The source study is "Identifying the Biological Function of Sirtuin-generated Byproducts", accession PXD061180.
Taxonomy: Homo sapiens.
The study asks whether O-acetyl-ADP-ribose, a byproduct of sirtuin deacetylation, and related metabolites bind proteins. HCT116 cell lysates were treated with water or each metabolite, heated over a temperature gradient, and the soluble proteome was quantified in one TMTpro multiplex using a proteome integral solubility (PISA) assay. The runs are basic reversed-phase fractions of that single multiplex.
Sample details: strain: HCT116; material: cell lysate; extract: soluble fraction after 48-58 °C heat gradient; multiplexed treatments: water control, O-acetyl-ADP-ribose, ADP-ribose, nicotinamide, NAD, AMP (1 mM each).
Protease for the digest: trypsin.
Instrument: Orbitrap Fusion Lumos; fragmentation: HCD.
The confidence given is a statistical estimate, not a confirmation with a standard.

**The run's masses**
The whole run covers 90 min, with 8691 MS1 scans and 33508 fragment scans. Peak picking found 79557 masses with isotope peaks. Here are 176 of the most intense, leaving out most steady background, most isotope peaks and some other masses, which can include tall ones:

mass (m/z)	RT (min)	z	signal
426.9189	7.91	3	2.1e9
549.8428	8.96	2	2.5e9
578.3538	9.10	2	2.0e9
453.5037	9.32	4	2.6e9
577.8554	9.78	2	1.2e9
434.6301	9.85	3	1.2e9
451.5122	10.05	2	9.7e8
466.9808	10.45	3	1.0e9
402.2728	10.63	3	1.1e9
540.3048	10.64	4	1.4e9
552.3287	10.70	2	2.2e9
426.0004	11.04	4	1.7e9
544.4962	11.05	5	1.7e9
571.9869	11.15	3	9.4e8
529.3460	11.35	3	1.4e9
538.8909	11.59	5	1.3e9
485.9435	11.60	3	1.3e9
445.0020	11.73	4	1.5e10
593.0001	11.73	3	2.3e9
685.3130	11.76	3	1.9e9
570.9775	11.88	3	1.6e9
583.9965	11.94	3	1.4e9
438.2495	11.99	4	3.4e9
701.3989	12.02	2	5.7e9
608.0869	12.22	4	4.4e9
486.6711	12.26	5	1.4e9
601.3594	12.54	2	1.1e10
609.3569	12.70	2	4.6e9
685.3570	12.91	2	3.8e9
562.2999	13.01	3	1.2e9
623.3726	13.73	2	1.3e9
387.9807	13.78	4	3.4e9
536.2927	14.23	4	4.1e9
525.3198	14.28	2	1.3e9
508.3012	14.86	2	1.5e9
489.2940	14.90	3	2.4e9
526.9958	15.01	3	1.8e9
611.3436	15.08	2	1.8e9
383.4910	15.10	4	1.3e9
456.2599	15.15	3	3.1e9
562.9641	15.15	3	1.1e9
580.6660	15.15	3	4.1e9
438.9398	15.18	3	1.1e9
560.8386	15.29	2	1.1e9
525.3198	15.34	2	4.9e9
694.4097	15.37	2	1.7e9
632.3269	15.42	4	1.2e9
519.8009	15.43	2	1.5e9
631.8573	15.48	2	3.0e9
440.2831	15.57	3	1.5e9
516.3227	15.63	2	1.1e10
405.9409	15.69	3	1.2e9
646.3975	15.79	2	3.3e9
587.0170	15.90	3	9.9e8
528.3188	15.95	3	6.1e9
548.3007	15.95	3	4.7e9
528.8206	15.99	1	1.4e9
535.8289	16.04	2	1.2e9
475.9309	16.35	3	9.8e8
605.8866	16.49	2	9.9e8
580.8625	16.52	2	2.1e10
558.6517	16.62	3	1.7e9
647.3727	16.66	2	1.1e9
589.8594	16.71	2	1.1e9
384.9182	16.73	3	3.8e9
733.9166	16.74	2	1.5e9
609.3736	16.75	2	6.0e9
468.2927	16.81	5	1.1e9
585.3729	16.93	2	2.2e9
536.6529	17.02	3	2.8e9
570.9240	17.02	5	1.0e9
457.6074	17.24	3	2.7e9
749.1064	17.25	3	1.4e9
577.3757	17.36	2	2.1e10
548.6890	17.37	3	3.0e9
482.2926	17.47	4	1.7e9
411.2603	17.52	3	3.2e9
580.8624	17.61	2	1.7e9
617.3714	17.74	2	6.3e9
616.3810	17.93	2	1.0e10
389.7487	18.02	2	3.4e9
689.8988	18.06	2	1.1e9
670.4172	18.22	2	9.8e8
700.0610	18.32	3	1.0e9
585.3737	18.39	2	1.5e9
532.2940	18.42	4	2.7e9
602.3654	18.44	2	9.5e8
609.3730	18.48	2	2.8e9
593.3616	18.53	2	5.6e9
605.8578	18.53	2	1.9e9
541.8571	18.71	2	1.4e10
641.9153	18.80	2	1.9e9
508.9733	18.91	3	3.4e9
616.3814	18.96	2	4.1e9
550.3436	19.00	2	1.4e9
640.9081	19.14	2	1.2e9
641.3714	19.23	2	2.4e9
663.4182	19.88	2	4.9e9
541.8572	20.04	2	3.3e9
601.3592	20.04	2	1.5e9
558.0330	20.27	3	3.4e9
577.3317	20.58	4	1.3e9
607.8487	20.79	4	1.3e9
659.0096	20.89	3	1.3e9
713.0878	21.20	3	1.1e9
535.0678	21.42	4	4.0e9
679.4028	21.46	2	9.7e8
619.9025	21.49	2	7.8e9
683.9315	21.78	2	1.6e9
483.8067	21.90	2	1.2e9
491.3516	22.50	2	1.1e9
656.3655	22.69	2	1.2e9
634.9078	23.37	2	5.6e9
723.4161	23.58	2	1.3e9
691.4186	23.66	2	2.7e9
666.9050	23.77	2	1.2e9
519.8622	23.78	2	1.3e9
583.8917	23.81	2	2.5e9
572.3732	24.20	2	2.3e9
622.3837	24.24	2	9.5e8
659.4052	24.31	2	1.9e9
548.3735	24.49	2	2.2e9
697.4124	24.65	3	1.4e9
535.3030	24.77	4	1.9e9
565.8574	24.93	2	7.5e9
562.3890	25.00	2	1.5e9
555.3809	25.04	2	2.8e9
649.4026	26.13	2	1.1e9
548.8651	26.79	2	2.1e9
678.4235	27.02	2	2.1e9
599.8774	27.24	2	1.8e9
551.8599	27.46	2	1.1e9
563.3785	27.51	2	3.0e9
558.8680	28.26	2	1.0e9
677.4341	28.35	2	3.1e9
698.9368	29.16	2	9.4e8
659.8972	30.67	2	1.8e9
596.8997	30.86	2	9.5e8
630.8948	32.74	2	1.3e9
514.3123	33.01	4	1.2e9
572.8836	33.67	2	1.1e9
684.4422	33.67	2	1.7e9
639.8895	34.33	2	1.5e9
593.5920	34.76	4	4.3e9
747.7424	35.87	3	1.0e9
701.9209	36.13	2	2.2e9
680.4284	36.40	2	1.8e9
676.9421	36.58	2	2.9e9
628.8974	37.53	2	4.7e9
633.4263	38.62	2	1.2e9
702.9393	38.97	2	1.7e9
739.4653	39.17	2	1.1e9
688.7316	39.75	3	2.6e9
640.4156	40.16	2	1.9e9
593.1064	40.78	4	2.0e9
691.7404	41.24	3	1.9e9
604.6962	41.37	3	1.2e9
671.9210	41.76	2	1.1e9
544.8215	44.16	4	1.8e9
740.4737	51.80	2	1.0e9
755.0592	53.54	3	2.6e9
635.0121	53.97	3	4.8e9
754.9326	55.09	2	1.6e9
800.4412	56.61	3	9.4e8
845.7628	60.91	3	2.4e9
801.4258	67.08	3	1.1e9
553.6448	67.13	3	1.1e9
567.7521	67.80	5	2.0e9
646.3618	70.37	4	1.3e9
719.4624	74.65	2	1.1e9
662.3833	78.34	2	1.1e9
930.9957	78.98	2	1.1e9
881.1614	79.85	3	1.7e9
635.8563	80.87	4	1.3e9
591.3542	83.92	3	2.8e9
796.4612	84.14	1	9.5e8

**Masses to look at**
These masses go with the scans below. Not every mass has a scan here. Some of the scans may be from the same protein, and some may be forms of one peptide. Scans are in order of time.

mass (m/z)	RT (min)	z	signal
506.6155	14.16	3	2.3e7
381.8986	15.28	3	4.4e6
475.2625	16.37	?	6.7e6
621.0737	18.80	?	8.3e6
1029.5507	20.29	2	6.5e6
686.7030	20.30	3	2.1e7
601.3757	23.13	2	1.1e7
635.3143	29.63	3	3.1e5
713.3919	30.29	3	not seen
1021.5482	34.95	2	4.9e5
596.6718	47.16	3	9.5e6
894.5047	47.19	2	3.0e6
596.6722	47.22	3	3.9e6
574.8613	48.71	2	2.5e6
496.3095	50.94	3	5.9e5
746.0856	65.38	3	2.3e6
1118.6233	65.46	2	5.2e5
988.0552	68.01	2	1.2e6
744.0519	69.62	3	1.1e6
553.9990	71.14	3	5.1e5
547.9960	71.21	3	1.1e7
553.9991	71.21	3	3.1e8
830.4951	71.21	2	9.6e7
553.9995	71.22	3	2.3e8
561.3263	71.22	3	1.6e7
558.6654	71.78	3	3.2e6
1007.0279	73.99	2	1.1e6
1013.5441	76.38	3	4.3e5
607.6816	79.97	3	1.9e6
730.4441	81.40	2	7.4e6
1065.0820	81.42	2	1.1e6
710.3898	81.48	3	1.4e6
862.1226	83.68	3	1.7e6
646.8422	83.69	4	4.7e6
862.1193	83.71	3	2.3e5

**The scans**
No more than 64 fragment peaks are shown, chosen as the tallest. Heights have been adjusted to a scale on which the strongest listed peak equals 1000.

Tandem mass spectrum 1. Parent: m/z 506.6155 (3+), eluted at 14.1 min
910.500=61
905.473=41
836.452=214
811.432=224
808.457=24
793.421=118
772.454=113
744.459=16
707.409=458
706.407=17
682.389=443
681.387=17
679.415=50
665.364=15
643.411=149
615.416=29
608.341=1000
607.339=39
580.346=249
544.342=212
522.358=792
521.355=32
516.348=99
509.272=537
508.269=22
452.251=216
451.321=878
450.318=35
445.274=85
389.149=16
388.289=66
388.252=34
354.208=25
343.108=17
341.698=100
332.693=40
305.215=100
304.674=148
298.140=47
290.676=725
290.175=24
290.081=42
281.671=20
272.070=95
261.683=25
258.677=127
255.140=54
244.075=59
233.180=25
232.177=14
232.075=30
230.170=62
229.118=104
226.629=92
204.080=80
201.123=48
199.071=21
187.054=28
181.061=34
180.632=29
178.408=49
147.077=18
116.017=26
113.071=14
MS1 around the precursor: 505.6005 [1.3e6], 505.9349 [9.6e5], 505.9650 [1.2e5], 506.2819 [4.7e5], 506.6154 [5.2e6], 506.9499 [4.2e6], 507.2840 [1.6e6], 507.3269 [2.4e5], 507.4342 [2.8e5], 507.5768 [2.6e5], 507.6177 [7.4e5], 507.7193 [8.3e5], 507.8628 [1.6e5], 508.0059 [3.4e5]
Fragment assignments: 201.123 internal VE-CO; 204.080 internal C[Carbamidomethyl]A-CO; 229.118 internal VE; 232.075 internal C[Carbamidomethyl]A; 261.683 y2++; 272.070 internal EC[Carbamidomethyl]-H2O; 290.081 internal EC[Carbamidomethyl]; 305.215 whole tag; 341.698 y3++; 389.149 internal VEC[Carbamidomethyl]; 445.274 b2-CH4SO; 451.321 y1; 452.251 b1; 509.272 b2; 522.358 y2; 544.342 b3-CH4SO; 580.346 a3; 608.341 b3; 643.411 b4-CH4SO; 665.364 y3-NH3; 679.415 a4; 682.389 y3; 707.409 b4; 772.454 b5-CH4SO; 793.421 y4-H2O; 808.457 a5; 811.432 y4; 836.452 b5; 910.500 y5
Proposed sequence: [TMTpro]-M[Oxidation]GVVEC[Carbamidomethyl]AK[TMTpro] (confident, 99%)
From: Proliferation-associated protein 2G4 (PA2G4, Q9UQ80)

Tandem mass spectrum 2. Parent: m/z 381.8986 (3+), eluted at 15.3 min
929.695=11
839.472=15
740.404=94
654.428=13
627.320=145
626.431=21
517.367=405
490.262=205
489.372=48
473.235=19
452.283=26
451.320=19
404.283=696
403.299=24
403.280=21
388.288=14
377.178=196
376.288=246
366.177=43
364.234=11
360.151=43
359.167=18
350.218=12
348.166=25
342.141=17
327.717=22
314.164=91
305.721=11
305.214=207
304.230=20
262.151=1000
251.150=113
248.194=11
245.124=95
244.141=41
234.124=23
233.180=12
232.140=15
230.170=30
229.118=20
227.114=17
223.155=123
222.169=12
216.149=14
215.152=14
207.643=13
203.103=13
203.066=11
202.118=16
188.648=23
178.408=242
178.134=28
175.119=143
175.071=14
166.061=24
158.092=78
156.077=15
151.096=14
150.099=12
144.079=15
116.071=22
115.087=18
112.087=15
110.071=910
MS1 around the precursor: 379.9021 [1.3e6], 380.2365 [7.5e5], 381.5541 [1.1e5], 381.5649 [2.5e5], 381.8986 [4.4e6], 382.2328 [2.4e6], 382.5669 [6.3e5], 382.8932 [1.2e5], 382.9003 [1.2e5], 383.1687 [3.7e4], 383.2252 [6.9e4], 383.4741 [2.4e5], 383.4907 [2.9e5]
Fragment assignments: 110.071 Imm-H; 112.087 Imm-R-NH3; 158.092 y1-NH3; 175.071 internal DS-CO; 175.119 y1; 203.066 internal DS; 223.155 internal LH-CO; 229.118 internal ID; 244.141 y2-H2O; 245.124 y2-NH3; 251.150 internal LH; 262.151 y2; 305.214 whole tag; 314.164 y5++; 327.717 b3++; 359.167 y3-H2O; 360.151 y3-NH3; 364.234 internal LHI; 366.177 internal HID; 376.288 a1; 377.178 y3; 404.283 b1; 473.235 y4-NH3; 489.372 a2; 490.262 y4; 517.367 b2; 626.431 a3; 627.320 y5; 654.428 b3; 740.404 y6
Proposed sequence: [TMTpro]-VLHIDSR (confident, 99%)
From: Rab proteins geranylgeranyltransferase component A 2 (CHML, P26374)

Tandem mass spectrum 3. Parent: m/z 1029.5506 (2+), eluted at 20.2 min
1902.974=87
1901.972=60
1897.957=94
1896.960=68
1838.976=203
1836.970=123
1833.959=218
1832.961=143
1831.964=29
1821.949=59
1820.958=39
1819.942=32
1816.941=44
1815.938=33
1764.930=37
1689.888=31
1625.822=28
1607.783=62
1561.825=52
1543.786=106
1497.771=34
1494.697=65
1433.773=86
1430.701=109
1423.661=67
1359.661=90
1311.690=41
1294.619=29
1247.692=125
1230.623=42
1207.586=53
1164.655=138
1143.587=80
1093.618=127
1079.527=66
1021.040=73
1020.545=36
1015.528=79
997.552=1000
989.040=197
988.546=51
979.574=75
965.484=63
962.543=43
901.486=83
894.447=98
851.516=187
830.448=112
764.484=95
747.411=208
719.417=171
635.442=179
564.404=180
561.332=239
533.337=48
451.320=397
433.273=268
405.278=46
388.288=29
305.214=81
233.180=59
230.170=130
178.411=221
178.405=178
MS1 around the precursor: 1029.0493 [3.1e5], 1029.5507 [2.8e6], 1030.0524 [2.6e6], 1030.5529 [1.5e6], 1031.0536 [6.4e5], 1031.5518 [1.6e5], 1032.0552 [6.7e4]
Fragment assignments: 305.214 whole tag; 405.278 a1; 433.273 b1; 451.320 y1; 533.337 a2; 561.332 b2; 564.404 y2; 635.442 y3; 719.417 a3; 747.411 b3; 764.484 y4; 830.448 b4-CH4SO; 851.516 y5; 894.447 b4; 901.486 b5-CH4SO; 962.543 y6-NH3; 965.484 b5; 979.574 y6; 997.552 precursor-CH4SO++; 1015.528 b6-CH4SO; 1020.545 precursor-H2O++; 1021.040 precursor-NH3++; 1079.527 b6; 1093.618 y7; 1143.587 b7-CH4SO; 1164.655 y8; 1207.586 b7; 1230.623 b8-CH4SO; 1247.692 y9-CH4SO; 1294.619 b8; 1311.690 y9; 1359.661 b9-CH4SO; 1423.661 b9; 1430.701 b10-CH4SO; 1433.773 y10-CH4SO; 1494.697 b10; 1497.771 y10; 1543.786 b11-CH4SO; 1561.825 y11-CH4SO; 1607.783 b11; 1625.822 y11
Proposed sequence: [TMTpro]-QQWM[Oxidation]ANQSEALK[TMTpro] (confident, 99%)
From: Probable E3 ubiquitin-protein ligase IRF2BPL (IRF2BPL, Q9H1B7)

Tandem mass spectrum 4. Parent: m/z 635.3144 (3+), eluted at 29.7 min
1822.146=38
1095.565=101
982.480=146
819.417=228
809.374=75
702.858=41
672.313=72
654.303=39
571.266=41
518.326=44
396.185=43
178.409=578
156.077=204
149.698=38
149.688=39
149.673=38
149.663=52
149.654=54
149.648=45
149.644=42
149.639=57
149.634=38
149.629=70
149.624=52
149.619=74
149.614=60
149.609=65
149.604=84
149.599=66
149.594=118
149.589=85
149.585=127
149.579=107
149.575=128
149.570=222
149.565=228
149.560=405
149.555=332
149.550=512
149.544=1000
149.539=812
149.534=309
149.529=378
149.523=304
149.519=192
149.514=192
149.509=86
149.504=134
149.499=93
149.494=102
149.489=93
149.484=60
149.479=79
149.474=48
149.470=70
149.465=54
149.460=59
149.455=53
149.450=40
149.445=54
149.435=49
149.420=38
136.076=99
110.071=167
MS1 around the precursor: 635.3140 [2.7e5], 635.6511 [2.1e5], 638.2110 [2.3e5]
Fragment assignments: 110.071 Imm-H; 136.076 Imm-Y; 156.077 y1; 396.185 y7-H2O++; 518.326 b2; 571.266 y5; 654.303 y6-H2O; 672.313 y6; 702.858 b10++; 809.374 y7; 819.417 b5; 982.480 b6; 1095.565 b7
Proposed sequence: [TMTpro]-NVADDYIHTAAC[Carbamidomethyl]LH (probable, 90%)
From: Sorting nexin-5 (SNX5, Q9Y5X3)

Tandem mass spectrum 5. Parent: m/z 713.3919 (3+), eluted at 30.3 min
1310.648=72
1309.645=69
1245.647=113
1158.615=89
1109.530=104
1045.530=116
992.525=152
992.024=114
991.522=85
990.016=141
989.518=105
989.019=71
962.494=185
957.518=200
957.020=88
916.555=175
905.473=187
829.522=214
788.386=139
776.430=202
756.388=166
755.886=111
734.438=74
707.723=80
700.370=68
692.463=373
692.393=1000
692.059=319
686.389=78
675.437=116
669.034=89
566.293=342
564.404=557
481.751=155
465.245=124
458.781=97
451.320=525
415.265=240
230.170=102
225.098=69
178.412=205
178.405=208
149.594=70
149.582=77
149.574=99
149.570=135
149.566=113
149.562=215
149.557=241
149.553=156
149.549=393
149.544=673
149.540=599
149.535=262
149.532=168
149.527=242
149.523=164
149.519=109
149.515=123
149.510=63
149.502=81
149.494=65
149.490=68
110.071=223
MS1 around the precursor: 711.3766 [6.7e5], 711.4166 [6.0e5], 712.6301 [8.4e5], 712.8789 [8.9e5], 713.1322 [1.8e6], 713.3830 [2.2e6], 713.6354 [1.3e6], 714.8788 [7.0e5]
Fragment assignments: 110.071 Imm-H; 415.265 y4++; 451.320 y1; 458.781 y5++; 465.245 b1; 564.404 y2; 566.293 b2; 675.437 y3-NH3; 692.059 precursor-CH4SO+++; 692.463 y3; 707.723 precursor-NH3+++; 776.430 b4; 829.522 y4; 905.473 b5; 916.555 y5; 962.494 b6; 1045.530 b7-CH4SO; 1109.530 b7; 1158.615 b8-CH4SO; 1245.647 b9-CH4SO; 1309.645 b9; 1310.648 b9 isotope
Proposed sequence: [TMTpro]-C[Carbamidomethyl]TPIEGM[Oxidation]LSHQLK[TMTpro] (confident, 99%)
From: Proliferation-associated protein 2G4 (PA2G4, Q9UQ80)

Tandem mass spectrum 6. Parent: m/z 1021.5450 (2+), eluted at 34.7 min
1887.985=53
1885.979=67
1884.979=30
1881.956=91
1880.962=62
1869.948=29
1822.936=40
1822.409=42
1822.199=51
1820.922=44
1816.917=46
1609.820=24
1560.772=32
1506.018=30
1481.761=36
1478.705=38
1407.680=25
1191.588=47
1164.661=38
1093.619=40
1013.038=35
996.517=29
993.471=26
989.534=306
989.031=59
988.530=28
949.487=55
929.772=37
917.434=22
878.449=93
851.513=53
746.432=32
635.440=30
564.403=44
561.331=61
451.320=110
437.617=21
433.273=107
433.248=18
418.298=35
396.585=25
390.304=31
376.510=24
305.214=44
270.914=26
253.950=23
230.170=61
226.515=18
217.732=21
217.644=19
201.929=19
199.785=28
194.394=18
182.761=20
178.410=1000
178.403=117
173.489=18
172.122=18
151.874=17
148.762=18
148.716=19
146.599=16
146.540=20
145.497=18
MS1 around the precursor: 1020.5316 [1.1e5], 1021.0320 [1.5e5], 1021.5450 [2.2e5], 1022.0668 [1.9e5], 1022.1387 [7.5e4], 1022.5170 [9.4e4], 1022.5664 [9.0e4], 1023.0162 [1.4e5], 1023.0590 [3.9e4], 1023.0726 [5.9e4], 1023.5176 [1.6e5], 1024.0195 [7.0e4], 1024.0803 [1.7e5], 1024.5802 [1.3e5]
Relative to scan 3, this peptide measures about 16.01 Da lighter. Recurring here: scan 3's b1, b2, y1, y2, y3, y5, y7 and y8. Shifted by that mass: scan 3's b4 to 878.449, b5 to 949.487, b7 to 1191.588, b10 to 1478.705, y10 to 1481.761.
Fragment assignments: 305.214 whole tag; 433.273 b1; 451.320 y1; 561.331 b2; 564.403 y2; 635.440 y3; 851.513 y5; 878.449 b4; 949.487 b5; 1013.038 precursor-NH3++; 1093.619 y7; 1164.661 y8; 1191.588 b7; 1478.705 b10; 1481.761 y10; 1609.820 y11
Proposed sequence: [TMTpro]-QQWMANQSEALK[TMTpro] (probable, 90%)
From: Probable E3 ubiquitin-protein ligase IRF2BPL (IRF2BPL, Q9H1B7)

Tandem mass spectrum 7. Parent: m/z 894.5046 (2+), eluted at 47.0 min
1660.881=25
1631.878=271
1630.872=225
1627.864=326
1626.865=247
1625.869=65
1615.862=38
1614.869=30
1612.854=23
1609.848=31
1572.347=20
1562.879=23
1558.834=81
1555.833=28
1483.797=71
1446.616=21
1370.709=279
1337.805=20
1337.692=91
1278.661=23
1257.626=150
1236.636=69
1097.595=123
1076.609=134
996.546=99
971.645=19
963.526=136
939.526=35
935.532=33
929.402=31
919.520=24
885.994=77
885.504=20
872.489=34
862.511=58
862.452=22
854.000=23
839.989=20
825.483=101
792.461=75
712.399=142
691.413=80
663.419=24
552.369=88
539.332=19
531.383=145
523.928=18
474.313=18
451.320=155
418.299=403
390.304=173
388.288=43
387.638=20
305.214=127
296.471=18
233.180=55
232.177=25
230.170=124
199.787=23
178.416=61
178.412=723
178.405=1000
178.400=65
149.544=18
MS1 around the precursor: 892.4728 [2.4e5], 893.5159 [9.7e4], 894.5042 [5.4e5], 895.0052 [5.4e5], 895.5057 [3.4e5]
Fragment assignments: 305.214 whole tag; 390.304 a1; 418.299 b1; 451.320 y1; 531.383 b2; 552.369 y2; 663.419 a3; 691.413 b3; 712.399 y3; 792.461 b4; 825.483 y4; 885.504 precursor-H2O++; 885.994 precursor-NH3++; 935.532 a6; 939.526 y5; 963.526 b6; 996.546 y6; 1076.609 b7; 1097.595 y7; 1236.636 b8; 1257.626 y8; 1337.692 b9; 1370.709 y9
Proposed sequence: [TMTpro]-ILC[Carbamidomethyl]TGNLC[Carbamidomethyl]TK[TMTpro] (confident, 99%)
From: Vacuolar protein sorting-associated protein 29 (VPS29, Q9UBQ0)

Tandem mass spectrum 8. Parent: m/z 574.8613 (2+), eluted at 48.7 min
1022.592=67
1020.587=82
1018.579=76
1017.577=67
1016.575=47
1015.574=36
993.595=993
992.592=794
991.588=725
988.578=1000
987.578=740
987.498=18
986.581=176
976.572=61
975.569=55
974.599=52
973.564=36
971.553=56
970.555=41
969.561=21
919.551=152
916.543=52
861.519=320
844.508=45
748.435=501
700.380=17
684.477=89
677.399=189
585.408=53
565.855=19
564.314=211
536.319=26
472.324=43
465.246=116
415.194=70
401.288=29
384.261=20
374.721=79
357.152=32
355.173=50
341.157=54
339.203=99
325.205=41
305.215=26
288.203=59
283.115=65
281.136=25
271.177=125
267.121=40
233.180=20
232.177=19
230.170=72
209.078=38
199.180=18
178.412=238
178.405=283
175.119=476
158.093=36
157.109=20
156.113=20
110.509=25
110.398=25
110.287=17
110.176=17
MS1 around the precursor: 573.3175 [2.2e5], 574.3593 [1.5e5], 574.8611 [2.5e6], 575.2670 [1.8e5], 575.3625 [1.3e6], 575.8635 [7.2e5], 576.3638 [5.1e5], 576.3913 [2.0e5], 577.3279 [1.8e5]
Fragment assignments: 157.109 y1-H2O; 158.093 y1-NH3; 175.119 y1; 271.177 y2-NH3; 288.203 y2; 305.215 whole tag; 384.261 y3-NH3; 401.288 y3; 465.246 b1; 472.324 y4; 536.319 a2; 564.314 b2; 565.855 precursor-H2O++; 585.408 y5; 677.399 b3; 684.477 y6; 748.435 b4; 861.519 b5; 974.599 b6
Proposed sequence: [TMTpro]-C[Carbamidomethyl]VIAIIR (confident, 99%)
From: Inositol hexakisphosphate and diphosphoinositol-pentakisphosphate kinase 1 (PPIP5K1, Q6PFW1)

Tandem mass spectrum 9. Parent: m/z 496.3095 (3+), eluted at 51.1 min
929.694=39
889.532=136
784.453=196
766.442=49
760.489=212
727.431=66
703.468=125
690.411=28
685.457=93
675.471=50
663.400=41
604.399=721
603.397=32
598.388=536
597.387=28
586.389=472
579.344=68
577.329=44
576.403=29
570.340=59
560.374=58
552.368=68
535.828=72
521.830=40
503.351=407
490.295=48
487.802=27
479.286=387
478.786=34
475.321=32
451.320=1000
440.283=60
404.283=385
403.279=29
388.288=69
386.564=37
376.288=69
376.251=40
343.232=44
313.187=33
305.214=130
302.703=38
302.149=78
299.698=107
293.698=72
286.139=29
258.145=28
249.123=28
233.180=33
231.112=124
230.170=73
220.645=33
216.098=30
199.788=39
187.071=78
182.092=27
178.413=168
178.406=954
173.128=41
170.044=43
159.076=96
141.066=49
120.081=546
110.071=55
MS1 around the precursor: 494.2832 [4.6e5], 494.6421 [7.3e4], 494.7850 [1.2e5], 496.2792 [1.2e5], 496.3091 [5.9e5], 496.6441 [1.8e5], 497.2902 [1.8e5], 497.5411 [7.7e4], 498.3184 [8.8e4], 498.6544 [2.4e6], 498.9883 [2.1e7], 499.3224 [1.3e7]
Fragment assignments: 120.081 Imm-F; 159.076 internal GQ[Deamidated]-CO; 187.071 internal GQ[Deamidated]; 258.145 internal TVG; 286.139 internal VGQ[Deamidated]; 299.698 y2++; 305.214 whole tag; 376.288 a1; 404.283 b1; 451.320 y1; 503.351 b2; 576.403 a3; 586.389 b3-H2O; 598.388 y2; 604.399 b3; 675.471 a4; 685.457 b4-H2O; 703.468 b4; 727.431 y3; 760.489 b5; 766.442 y4-H2O; 784.453 y4; 889.532 b6
Proposed sequence: [TMTpro]-VVTVGQ[Deamidated]FK[TMTpro] (confident, 99%)
From: Vacuolar protein sorting-associated protein 29 (VPS29, Q9UBQ0)

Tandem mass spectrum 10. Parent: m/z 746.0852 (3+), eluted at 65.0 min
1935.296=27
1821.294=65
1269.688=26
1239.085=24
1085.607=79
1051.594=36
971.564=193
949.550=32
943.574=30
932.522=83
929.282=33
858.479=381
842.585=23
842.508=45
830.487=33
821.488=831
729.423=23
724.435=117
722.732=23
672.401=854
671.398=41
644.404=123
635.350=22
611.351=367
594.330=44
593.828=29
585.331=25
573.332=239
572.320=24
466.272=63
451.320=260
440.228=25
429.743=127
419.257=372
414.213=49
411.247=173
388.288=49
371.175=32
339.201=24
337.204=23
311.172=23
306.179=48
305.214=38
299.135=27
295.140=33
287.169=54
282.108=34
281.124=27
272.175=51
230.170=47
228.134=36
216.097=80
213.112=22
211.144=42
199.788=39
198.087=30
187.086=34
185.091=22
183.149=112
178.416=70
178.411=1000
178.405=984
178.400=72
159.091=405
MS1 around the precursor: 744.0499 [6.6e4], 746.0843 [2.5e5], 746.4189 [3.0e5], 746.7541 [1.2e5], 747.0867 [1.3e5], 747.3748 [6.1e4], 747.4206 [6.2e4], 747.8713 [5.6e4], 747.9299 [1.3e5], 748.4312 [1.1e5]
Fragment assignments: 159.091 Imm-W; 183.149 internal PL-CO; 198.087 internal NT-H2O; 211.144 internal PL; 216.097 internal NT; 228.134 internal LN; 305.214 whole tag; 306.179 y2++; 339.201 internal QPL; 371.175 internal PLC[Carbamidomethyl]; 411.247 y4++; 414.213 internal WLN; 419.257 b1; 440.228 internal PGVW; 451.320 y1; 573.332 b3; 594.330 y2-NH3; 611.351 y2; 644.404 a4; 672.401 b4; 724.435 y3; 821.488 y4; 830.487 a5; 858.479 b5; 932.522 y5-NH3; 943.574 a6; 949.550 y5; 971.564 b6; 1085.607 b7; 1269.688 b9-H2O
Proposed sequence: [TMTpro]-NPGVWLNTTQPLC[Carbamidomethyl]K[TMTpro] (confident, 99%)
From: Methyl-CpG-binding domain protein 3 (MBD3, O95983)

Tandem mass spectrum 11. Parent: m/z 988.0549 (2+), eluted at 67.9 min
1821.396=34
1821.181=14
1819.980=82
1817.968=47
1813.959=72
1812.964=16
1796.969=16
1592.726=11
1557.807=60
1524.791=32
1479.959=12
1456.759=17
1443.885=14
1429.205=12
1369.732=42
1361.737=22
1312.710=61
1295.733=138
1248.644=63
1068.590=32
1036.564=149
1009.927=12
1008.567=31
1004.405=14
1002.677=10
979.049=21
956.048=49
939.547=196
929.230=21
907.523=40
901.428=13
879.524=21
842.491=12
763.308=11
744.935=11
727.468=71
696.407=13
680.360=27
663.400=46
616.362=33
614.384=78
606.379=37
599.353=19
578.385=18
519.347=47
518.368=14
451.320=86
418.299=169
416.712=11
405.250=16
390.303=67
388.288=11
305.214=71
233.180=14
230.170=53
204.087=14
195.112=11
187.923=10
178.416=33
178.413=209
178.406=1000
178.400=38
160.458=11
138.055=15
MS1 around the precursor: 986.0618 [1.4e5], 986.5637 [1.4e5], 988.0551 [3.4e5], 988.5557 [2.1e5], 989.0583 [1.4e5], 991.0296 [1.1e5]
Fragment assignments: 305.214 whole tag; 390.303 a1; 418.299 b1; 451.320 y1; 519.347 b2; 578.385 a3; 606.379 b3; 614.384 y2; 663.400 b4; 727.468 y3; 842.491 y4; 879.524 a6; 907.523 b6; 939.547 y5; 979.049 precursor-H2O++; 1008.567 a7; 1036.564 b7; 1068.590 y6; 1248.644 b9; 1312.710 y8; 1361.737 b10; 1369.732 y9; 1456.759 y10; 1524.791 b11; 1557.807 y11
Proposed sequence: [TMTpro]-ITSGPFEPDLYK[TMTpro] (confident, 99%)
From: Proliferation-associated protein 2G4 (PA2G4, Q9UQ80)

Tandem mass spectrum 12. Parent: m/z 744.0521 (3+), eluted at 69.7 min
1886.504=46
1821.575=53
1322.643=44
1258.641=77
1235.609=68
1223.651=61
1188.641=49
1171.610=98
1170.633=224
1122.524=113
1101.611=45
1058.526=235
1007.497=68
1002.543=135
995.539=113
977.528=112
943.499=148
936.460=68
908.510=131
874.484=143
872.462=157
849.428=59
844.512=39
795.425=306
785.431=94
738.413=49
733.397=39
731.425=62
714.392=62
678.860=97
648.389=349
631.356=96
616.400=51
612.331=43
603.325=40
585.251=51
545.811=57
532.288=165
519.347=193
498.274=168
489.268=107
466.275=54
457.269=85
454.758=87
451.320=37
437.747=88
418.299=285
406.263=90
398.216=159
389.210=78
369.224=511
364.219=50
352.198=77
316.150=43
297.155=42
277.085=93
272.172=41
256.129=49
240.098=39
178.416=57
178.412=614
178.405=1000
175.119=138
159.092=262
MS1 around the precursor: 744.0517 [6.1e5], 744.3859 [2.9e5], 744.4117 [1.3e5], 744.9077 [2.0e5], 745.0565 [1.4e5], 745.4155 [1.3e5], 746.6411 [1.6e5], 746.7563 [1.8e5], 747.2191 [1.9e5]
Fragment assignments: 175.119 y1; 272.172 y2; 316.150 internal SLD; 352.198 y3-NH3; 369.224 y3; 406.263 b1; 519.347 b2; 532.288 y4; 631.356 y5; 648.389 b3; 714.392 y6-CH4SO; 731.425 b4-CH4SO; 785.431 y7-CH4SO; 795.425 b4; 844.512 b5-CH4SO; 849.428 y7; 872.462 y8-CH4SO; 908.510 b5; 936.460 y8; 943.499 y9-CH4SO; 977.528 b6-H2O; 995.539 b6; 1007.497 y9; 1058.526 y10-CH4SO; 1122.524 y10; 1171.610 y11-CH4SO; 1223.651 b8; 1235.609 y11; 1258.641 y12-CH4SO; 1322.643 y12
Proposed sequence: [TMTpro]-TLEM[Oxidation]LSLDASAM[Oxidation]VYPPR (confident, 99%)
From: E3 ubiquitin-protein ligase LRSAM1 (LRSAM1, Q6UWE0)

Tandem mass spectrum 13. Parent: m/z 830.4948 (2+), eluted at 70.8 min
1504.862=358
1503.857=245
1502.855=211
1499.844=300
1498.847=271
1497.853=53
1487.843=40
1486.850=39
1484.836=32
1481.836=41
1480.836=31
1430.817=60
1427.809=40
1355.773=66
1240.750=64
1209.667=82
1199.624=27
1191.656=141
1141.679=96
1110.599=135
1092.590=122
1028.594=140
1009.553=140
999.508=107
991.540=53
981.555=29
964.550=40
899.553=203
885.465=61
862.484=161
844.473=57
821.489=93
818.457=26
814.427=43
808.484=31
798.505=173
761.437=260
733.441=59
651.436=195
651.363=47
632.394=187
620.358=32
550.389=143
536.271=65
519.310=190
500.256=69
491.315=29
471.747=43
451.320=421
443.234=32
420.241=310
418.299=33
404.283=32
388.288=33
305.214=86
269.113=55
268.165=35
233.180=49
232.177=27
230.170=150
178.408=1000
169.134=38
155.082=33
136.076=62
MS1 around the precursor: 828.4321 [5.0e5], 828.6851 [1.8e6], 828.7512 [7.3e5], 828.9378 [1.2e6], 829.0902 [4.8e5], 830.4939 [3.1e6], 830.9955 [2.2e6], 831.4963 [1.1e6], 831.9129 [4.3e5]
Fragment assignments: 305.214 whole tag; 420.241 b1; 451.320 y1; 491.315 a2; 519.310 b2; 550.389 y2; 632.394 b3; 651.436 y3; 733.441 a4; 761.437 b4; 798.505 y4; 821.489 precursor-H2O++; 844.473 b5-H2O; 862.484 b5; 899.553 y5; 981.555 a6; 991.540 b6-H2O; 1009.553 b6; 1028.594 y6; 1092.590 b7-H2O; 1110.599 b7; 1141.679 y7; 1191.656 b8-H2O; 1209.667 b8; 1240.750 y8
Proposed sequence: [TMTpro]-DVLETFTVK[TMTpro] (confident, 99%)
From: CD9 antigen (CD9, P21926)

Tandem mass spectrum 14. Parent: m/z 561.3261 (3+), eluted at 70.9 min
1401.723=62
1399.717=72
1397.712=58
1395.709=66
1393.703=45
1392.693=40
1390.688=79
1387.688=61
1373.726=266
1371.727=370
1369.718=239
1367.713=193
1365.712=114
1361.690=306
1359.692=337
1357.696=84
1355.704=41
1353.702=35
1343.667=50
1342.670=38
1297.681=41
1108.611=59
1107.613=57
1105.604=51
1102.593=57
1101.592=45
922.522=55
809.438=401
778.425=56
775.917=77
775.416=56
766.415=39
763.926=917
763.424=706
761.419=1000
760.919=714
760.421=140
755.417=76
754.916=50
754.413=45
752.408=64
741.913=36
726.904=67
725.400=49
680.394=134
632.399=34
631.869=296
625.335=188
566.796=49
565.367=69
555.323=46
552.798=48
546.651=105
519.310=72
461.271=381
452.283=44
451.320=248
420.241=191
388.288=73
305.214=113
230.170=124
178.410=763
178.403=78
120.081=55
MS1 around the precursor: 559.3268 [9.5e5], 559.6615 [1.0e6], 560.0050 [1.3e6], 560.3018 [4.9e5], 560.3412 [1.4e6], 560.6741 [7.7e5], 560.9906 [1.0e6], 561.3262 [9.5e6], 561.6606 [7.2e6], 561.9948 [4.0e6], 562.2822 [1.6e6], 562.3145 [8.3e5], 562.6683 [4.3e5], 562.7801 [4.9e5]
Fragment assignments: no ion series assigned
Proposed sequence: unassigned

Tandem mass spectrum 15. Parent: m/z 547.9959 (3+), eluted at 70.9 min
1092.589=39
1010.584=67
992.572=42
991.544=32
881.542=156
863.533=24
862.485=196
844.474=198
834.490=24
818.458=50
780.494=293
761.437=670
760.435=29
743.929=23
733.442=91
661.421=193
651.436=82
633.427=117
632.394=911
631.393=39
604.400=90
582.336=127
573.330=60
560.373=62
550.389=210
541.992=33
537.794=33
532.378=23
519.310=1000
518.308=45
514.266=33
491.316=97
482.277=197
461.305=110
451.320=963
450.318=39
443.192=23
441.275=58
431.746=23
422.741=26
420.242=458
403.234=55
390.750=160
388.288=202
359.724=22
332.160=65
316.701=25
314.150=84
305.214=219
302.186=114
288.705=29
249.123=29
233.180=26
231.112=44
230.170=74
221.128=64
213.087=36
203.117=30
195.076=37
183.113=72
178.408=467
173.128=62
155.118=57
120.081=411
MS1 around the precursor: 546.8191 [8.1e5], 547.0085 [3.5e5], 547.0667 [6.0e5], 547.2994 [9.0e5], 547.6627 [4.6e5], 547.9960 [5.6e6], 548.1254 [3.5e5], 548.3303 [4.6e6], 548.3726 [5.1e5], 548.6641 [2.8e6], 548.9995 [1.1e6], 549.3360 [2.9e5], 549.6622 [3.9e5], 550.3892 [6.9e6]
Relative to scan 13, this peptide measures about 18.01 Da lighter. Recurring here: scan 13's b1, b2, b3, b4, b5, y1 and y2. Moved by the same mass: that scan's b7 to 1092.589, y3 to 633.427, y4 to 780.494, y5 to 881.542, y6 to 1010.584.
Fragment assignments: 120.081 Imm-F; 155.118 internal T[Dehydrated]V-CO; 183.113 internal T[Dehydrated]V; 203.117 internal FT[Dehydrated]-CO; 221.128 internal TF-CO; 231.112 internal FT[Dehydrated]; 249.123 internal TF; 305.214 whole tag; 314.150 internal TFT[Dehydrated]-H2O; 332.160 internal TFT[Dehydrated]; 390.750 y4++; 420.242 b1; 441.275 y5++; 451.320 y1; 491.316 a2; 519.310 b2; 532.378 y2-H2O; 541.992 precursor-H2O+++; 550.389 y2; 604.400 a3; 632.394 b3; 633.427 y3; 733.442 a4; 761.437 b4; 780.494 y4; 834.490 a5; 844.474 b5-H2O; 862.485 b5; 863.533 y5-H2O; 881.542 y5; 991.544 b6-H2O; 992.572 y6-H2O; 1010.584 y6; 1092.589 b7
Proposed sequence: [TMTpro]-DVLETFT[Dehydrated]VK[TMTpro] (likely, 70%); else something else (unlikely, 30%)
From: CD9 antigen (CD9, P21926), if the peptide is right

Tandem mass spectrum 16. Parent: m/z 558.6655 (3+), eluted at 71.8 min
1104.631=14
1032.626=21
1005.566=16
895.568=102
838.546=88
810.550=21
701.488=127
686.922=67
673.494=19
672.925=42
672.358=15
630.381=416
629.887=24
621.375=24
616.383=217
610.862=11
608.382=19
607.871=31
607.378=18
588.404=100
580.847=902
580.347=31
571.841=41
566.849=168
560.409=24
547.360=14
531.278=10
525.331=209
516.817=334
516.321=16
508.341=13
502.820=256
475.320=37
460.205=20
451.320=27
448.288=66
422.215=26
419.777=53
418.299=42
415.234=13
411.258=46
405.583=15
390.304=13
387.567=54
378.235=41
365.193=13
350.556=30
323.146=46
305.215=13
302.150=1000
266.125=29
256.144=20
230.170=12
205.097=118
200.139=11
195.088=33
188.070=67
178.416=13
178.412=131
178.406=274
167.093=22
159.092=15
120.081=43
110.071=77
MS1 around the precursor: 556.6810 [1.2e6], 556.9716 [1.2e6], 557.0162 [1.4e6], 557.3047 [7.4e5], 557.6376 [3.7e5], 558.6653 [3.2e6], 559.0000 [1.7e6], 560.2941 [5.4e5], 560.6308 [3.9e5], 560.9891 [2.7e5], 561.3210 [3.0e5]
Fragment assignments: 110.071 Imm-H; 159.092 Imm-W; 167.093 internal HG-CO; 195.088 internal HG; 205.097 y1; 266.125 internal HQ; 302.150 y2; 305.215 whole tag; 323.146 internal GHQ; 365.193 internal HQV; 390.304 a1; 415.234 y3; 418.299 b1; 419.777 b5++; 422.215 internal GHQV; 448.288 b6++; 460.205 internal HGHQ; 475.320 b2; 516.817 b7++; 560.409 a3; 571.841 b8-H2O++; 580.847 b8++; 588.404 b3; 621.375 b9-H2O++; 630.381 b9++; 673.494 a4; 686.922 b10++; 701.488 b4; 810.550 a5; 838.546 b5; 895.568 b6; 1032.626 b7
Proposed sequence: [TMTpro]-IGLIHGHQVIPW (confident, 99%)
From: Vacuolar protein sorting-associated protein 29 (VPS29, Q9UBQ0)

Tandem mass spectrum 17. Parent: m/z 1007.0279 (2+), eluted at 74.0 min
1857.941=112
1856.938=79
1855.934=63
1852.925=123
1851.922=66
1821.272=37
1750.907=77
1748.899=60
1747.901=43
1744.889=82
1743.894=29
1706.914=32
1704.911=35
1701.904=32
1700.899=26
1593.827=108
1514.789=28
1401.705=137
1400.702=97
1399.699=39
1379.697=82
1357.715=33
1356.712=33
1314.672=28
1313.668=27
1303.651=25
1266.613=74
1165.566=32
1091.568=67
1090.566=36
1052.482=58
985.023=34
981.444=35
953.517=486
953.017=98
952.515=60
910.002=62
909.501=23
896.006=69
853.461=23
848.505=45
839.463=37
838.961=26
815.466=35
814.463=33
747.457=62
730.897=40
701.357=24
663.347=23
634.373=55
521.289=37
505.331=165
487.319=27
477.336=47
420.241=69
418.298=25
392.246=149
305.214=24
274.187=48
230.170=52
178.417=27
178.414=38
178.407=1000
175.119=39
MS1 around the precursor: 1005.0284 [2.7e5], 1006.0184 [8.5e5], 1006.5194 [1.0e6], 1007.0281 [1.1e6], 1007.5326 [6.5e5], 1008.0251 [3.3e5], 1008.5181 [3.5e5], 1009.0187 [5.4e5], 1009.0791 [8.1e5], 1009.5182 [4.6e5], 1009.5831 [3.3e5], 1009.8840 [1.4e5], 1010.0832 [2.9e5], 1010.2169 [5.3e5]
Fragment assignments: 175.119 y1; 274.187 y2; 305.214 whole tag; 392.246 a1; 420.241 b1; 521.289 b2; 634.373 b3; 663.347 y5; 747.457 b4; 848.505 b5; 981.444 y8; 1052.482 y9; 1165.566 y10; 1266.613 y11; 1379.697 y12; 1593.827 y14
Proposed sequence: [TMTpro]-DTLLTLAGC[Carbamidomethyl]TPYEVR (probable, 90%)
From: Probable E3 ubiquitin-protein ligase IRF2BPL (IRF2BPL, Q9H1B7)

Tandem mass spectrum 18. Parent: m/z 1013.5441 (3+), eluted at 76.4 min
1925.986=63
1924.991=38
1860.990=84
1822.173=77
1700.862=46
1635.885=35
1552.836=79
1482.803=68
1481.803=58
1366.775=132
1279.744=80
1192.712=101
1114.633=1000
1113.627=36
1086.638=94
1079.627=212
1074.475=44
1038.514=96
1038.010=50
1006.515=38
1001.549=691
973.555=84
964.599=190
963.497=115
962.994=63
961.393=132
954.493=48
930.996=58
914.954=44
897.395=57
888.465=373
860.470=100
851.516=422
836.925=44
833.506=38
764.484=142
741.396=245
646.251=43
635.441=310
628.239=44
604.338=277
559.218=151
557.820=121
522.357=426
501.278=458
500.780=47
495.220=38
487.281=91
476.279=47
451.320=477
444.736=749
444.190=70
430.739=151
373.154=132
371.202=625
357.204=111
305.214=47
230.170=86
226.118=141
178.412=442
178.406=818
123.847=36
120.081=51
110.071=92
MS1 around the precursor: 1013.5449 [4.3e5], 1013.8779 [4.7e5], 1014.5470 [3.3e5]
Fragment assignments: 110.071 Imm-H; 120.081 Imm-F; 226.118 internal PQ; 305.214 whole tag; 371.202 b4++; 373.154 internal PQM[Oxidation]; 444.190 internal PQM[Oxidation]A; 444.736 b5++; 451.320 y1; 476.279 b2; 501.278 b6++; 522.357 y2; 557.820 b7++; 559.218 internal PQM[Oxidation]AD; 604.338 b3; 635.441 y3; 646.251 internal PQM[Oxidation]ADS; 741.396 b4; 764.484 y4; 833.506 y5-H2O; 836.925 b12++; 851.516 y5; 860.470 a5; 888.465 b5; 914.954 b14-H2O++; 930.996 y15-CH4SO++; 962.994 y15++; 963.497 y15++ isotope; 964.599 y6; 973.555 a6; 1001.549 b6; 1038.010 b16++; 1038.514 b16++ isotope; 1079.627 y7; 1086.638 a7; 1114.633 b7; 1192.712 y8; 1279.744 y9; 1366.775 y10; 1481.803 y11; 1482.803 y11 isotope; 1552.836 y12; 1635.885 y13-CH4SO; 1860.990 y15-CH4SO; 1924.991 y15; 1925.986 y15 isotope
Proposed sequence: [TMTpro]-NGQHFIIPQM[Oxidation]ADSSLDLSELAK[TMTpro] (confident, 99%)
From: ARF GTPase-activating protein GIT2 (GIT2, Q14161)

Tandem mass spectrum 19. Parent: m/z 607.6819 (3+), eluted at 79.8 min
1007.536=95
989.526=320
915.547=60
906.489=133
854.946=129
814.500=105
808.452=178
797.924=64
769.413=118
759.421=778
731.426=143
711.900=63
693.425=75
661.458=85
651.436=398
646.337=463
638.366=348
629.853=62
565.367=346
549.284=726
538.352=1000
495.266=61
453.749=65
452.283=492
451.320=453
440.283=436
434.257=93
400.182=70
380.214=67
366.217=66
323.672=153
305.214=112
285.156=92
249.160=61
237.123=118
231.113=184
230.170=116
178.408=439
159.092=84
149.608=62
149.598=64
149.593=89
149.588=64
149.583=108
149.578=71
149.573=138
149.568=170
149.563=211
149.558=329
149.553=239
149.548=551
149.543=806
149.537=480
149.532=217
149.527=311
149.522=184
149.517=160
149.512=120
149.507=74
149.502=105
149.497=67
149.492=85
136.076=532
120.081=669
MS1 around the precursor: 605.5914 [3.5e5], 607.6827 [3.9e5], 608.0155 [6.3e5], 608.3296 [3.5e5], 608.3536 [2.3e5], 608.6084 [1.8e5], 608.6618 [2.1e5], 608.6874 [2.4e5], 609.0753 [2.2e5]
Fragment assignments: 120.081 Imm-F; 136.076 Imm-Y; 305.214 whole tag; 434.257 b1; 451.320 y1; 538.352 y2; 549.284 b2; 646.337 b3; 651.436 y3; 731.426 a4; 759.421 b4; 814.500 y4; 906.489 b5; 915.547 y5; 989.526 b6-H2O; 1007.536 b6
Proposed sequence: [TMTpro]-EDPIFTYLSK[TMTpro] (confident, 99%)
From: Tetratricopeptide repeat protein 17 (TTC17, Q96AE7)

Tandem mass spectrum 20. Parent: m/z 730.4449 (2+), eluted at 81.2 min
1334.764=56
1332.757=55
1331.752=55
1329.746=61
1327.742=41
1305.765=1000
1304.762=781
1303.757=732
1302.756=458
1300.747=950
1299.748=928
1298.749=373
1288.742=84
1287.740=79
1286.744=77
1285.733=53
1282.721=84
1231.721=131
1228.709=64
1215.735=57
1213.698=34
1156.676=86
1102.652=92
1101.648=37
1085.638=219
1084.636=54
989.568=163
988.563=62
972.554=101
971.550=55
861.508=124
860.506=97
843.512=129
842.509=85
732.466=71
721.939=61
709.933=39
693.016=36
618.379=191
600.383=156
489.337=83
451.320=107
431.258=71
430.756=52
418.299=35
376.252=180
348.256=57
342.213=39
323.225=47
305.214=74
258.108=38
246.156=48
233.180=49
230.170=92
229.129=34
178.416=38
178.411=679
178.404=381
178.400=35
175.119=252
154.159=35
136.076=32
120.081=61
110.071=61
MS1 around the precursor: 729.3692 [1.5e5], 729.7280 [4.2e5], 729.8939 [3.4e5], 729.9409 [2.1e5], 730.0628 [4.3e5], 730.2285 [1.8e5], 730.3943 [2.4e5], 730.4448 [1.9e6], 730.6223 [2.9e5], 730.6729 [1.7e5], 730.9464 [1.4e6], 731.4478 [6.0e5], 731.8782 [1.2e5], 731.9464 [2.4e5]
Fragment assignments: 175.119 y1; 229.129 y2-NH3; 246.156 y2; 305.214 whole tag; 342.213 y3-NH3; 348.256 a1; 376.252 b1; 489.337 b2; 600.383 y5; 618.379 b3; 842.509 y7; 860.506 b5; 971.550 y8; 988.563 b6; 1084.636 y9; 1101.648 b7
Proposed sequence: [TMTpro]-AIEIEQLLAR (probable, 90%)
From: Golgi SNAP receptor complex member 1 (GOSR1, O95249)

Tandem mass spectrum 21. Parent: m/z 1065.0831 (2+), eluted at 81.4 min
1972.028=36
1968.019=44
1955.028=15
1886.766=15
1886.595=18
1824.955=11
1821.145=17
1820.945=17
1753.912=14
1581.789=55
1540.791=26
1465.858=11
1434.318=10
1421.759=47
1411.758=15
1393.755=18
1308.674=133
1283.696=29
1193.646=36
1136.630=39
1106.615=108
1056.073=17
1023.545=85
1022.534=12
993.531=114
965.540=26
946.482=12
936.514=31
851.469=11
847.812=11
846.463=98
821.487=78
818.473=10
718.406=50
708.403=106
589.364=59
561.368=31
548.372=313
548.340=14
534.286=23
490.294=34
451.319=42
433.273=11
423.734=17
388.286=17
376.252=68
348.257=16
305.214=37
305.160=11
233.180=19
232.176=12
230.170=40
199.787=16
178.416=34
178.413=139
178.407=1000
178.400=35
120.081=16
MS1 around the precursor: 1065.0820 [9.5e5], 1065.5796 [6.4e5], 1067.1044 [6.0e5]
Fragment assignments: 120.081 Imm-F; 305.214 whole tag; 348.257 a1; 376.252 b1; 433.273 b2; 451.319 y1; 490.294 b3; 548.372 y2; 561.368 a4; 589.364 b4; 708.403 y3; 718.406 b5; 818.473 a6; 821.487 y4; 846.463 b6; 936.514 y5; 965.540 a7; 993.531 b7; 1023.545 y6; 1056.073 precursor-H2O++; 1106.615 b8; 1136.630 y7; 1193.646 b9; 1283.696 y8; 1308.674 b10; 1393.755 y9-H2O; 1411.758 y9; 1421.759 b11; 1540.791 y10; 1581.789 b12; 1753.912 y13
Proposed sequence: [TMTpro]-AGGVEQFISDIC[Carbamidomethyl]PK[TMTpro] (confident, 99%)
From: CD9 antigen (CD9, P21926)

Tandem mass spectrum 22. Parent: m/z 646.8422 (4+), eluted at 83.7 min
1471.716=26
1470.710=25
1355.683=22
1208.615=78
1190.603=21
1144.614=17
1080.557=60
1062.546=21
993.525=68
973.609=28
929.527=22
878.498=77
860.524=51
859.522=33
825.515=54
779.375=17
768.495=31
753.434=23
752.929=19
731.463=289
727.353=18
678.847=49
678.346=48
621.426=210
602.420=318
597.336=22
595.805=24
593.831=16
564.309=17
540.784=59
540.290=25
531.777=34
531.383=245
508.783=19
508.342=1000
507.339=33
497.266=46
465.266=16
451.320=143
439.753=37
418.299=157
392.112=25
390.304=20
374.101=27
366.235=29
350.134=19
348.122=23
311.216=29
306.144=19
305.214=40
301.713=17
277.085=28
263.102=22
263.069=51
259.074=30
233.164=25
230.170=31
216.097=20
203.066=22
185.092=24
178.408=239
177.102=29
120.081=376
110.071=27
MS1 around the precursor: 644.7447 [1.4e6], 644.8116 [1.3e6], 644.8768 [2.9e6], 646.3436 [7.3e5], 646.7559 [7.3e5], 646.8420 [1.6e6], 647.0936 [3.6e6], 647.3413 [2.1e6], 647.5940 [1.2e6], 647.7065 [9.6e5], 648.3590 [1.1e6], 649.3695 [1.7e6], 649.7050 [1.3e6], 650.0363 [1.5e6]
Fragment assignments: 120.081 Imm-F; 203.066 internal DS; 216.097 internal SQ; 259.074 internal EM[Oxidation]-H2O; 263.069 internal M[Oxidation]D; 263.102 internal FD; 277.085 internal EM[Oxidation]; 305.214 whole tag; 306.144 internal TGF; 311.216 y3++; 348.122 internal AEM[Oxidation]; 350.134 internal FDS; 374.101 internal EM[Oxidation]D-H2O; 390.304 a1; 392.112 internal EM[Oxidation]D; 418.299 b1; 451.320 y1; 508.342 y2; 531.383 b2; 602.420 b3; 621.426 y3; 731.463 b4; 768.495 y4; 825.515 y5; 878.498 b5; 929.527 b6-CH4SO; 993.525 b6; 1062.546 b7-H2O; 1080.557 b7; 1144.614 b8-CH4SO; 1190.603 b8-H2O; 1208.615 b8; 1355.683 b9; 1470.710 b10; 1471.716 b10 isotope
Proposed sequence: [TMTpro]-LLAEM[Oxidation]DSQFDSTTGFLGK[TMTpro] (confident, 99%)
From: BET1 homolog (BET1, O15155)

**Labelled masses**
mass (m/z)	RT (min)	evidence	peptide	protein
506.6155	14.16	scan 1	[TMTpro]-M[Oxidation]GVVEC[Carbamidomethyl]AK[TMTpro]	PA2G4
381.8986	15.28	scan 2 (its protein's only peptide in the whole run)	[TMTpro]-VLHIDSR	CHML (rests on one peptide)
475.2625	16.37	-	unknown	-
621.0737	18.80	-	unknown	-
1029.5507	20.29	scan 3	[TMTpro]-QQWM[Oxidation]ANQSEALK[TMTpro]	IRF2BPL
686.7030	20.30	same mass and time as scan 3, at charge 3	[TMTpro]-QQWM[Oxidation]ANQSEALK[TMTpro]	IRF2BPL
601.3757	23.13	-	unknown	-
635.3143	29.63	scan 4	[TMTpro]-NVADDYIHTAAC[Carbamidomethyl]LH	SNX5
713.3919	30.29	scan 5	[TMTpro]-C[Carbamidomethyl]TPIEGM[Oxidation]LSHQLK[TMTpro]	PA2G4
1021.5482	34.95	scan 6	[TMTpro]-QQWMANQSEALK[TMTpro]	IRF2BPL
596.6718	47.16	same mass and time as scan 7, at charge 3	[TMTpro]-ILC[Carbamidomethyl]TGNLC[Carbamidomethyl]TK[TMTpro]	VPS29
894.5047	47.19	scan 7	[TMTpro]-ILC[Carbamidomethyl]TGNLC[Carbamidomethyl]TK[TMTpro]	VPS29
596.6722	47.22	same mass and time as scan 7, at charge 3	[TMTpro]-ILC[Carbamidomethyl]TGNLC[Carbamidomethyl]TK[TMTpro]	VPS29
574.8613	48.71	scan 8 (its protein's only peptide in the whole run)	[TMTpro]-C[Carbamidomethyl]VIAIIR	PPIP5K1 (rests on one peptide)
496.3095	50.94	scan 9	[TMTpro]-VVTVGQ[Deamidated]FK[TMTpro]	VPS29
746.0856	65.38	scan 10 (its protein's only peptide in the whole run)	[TMTpro]-NPGVWLNTTQPLC[Carbamidomethyl]K[TMTpro]	MBD3 (rests on one peptide)
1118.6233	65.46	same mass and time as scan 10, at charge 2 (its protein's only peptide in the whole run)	[TMTpro]-NPGVWLNTTQPLC[Carbamidomethyl]K[TMTpro]	MBD3 (rests on one peptide)
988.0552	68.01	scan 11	[TMTpro]-ITSGPFEPDLYK[TMTpro]	PA2G4
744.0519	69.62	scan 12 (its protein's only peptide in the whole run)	[TMTpro]-TLEM[Oxidation]LSLDASAM[Oxidation]VYPPR	LRSAM1 (rests on one peptide)
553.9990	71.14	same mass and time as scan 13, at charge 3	[TMTpro]-DVLETFTVK[TMTpro]	CD9
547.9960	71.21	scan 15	[TMTpro]-DVLETFT[Dehydrated]VK[TMTpro] (uncertain)	CD9, if the peptide is right
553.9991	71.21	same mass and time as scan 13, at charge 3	[TMTpro]-DVLETFTVK[TMTpro]	CD9
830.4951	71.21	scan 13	[TMTpro]-DVLETFTVK[TMTpro]	CD9
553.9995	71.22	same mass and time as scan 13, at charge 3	[TMTpro]-DVLETFTVK[TMTpro]	CD9
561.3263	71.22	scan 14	unknown	-
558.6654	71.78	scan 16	[TMTpro]-IGLIHGHQVIPW	VPS29
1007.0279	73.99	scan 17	[TMTpro]-DTLLTLAGC[Carbamidomethyl]TPYEVR	IRF2BPL
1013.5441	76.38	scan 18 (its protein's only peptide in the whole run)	[TMTpro]-NGQHFIIPQM[Oxidation]ADSSLDLSELAK[TMTpro]	GIT2 (rests on one peptide)
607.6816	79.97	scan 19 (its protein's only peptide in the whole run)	[TMTpro]-EDPIFTYLSK[TMTpro]	TTC17 (rests on one peptide)
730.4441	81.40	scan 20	[TMTpro]-AIEIEQLLAR	GOSR1
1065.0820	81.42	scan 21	[TMTpro]-AGGVEQFISDIC[Carbamidomethyl]PK[TMTpro]	CD9
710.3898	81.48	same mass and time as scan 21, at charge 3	[TMTpro]-AGGVEQFISDIC[Carbamidomethyl]PK[TMTpro]	CD9
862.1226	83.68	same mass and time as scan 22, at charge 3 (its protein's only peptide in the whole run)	[TMTpro]-LLAEM[Oxidation]DSQFDSTTGFLGK[TMTpro]	BET1 (rests on one peptide)
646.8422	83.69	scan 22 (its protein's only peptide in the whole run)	[TMTpro]-LLAEM[Oxidation]DSQFDSTTGFLGK[TMTpro]	BET1 (rests on one peptide)
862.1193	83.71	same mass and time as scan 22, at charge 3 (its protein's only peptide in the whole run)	[TMTpro]-LLAEM[Oxidation]DSQFDSTTGFLGK[TMTpro]	BET1 (rests on one peptide)

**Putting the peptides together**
- Scans 1, 5 and 11: 3 peptides of Proliferation-associated protein 2G4 (PA2G4, Q9UQ80). These scans cover residues 179-191, 291-298 and 333-344 of its 394 residues.
- Scans 3, 6 and 17: 2 peptides of Probable E3 ubiquitin-protein ligase IRF2BPL (IRF2BPL, Q9H1B7). These scans cover residues 377-391 and 567-578 of its 796 residues.
- Scans 7, 9 and 16: 3 peptides of Vacuolar protein sorting-associated protein 29 (VPS29, Q9UBQ0). These scans cover residues 34-43 and 74-93 of its 182 residues.
- Scans 13 and 21: 2 peptides of CD9 antigen (CD9, P21926). These scans cover residues 156-169 and 171-179 of its 228 residues. Scan 15 may belong here too.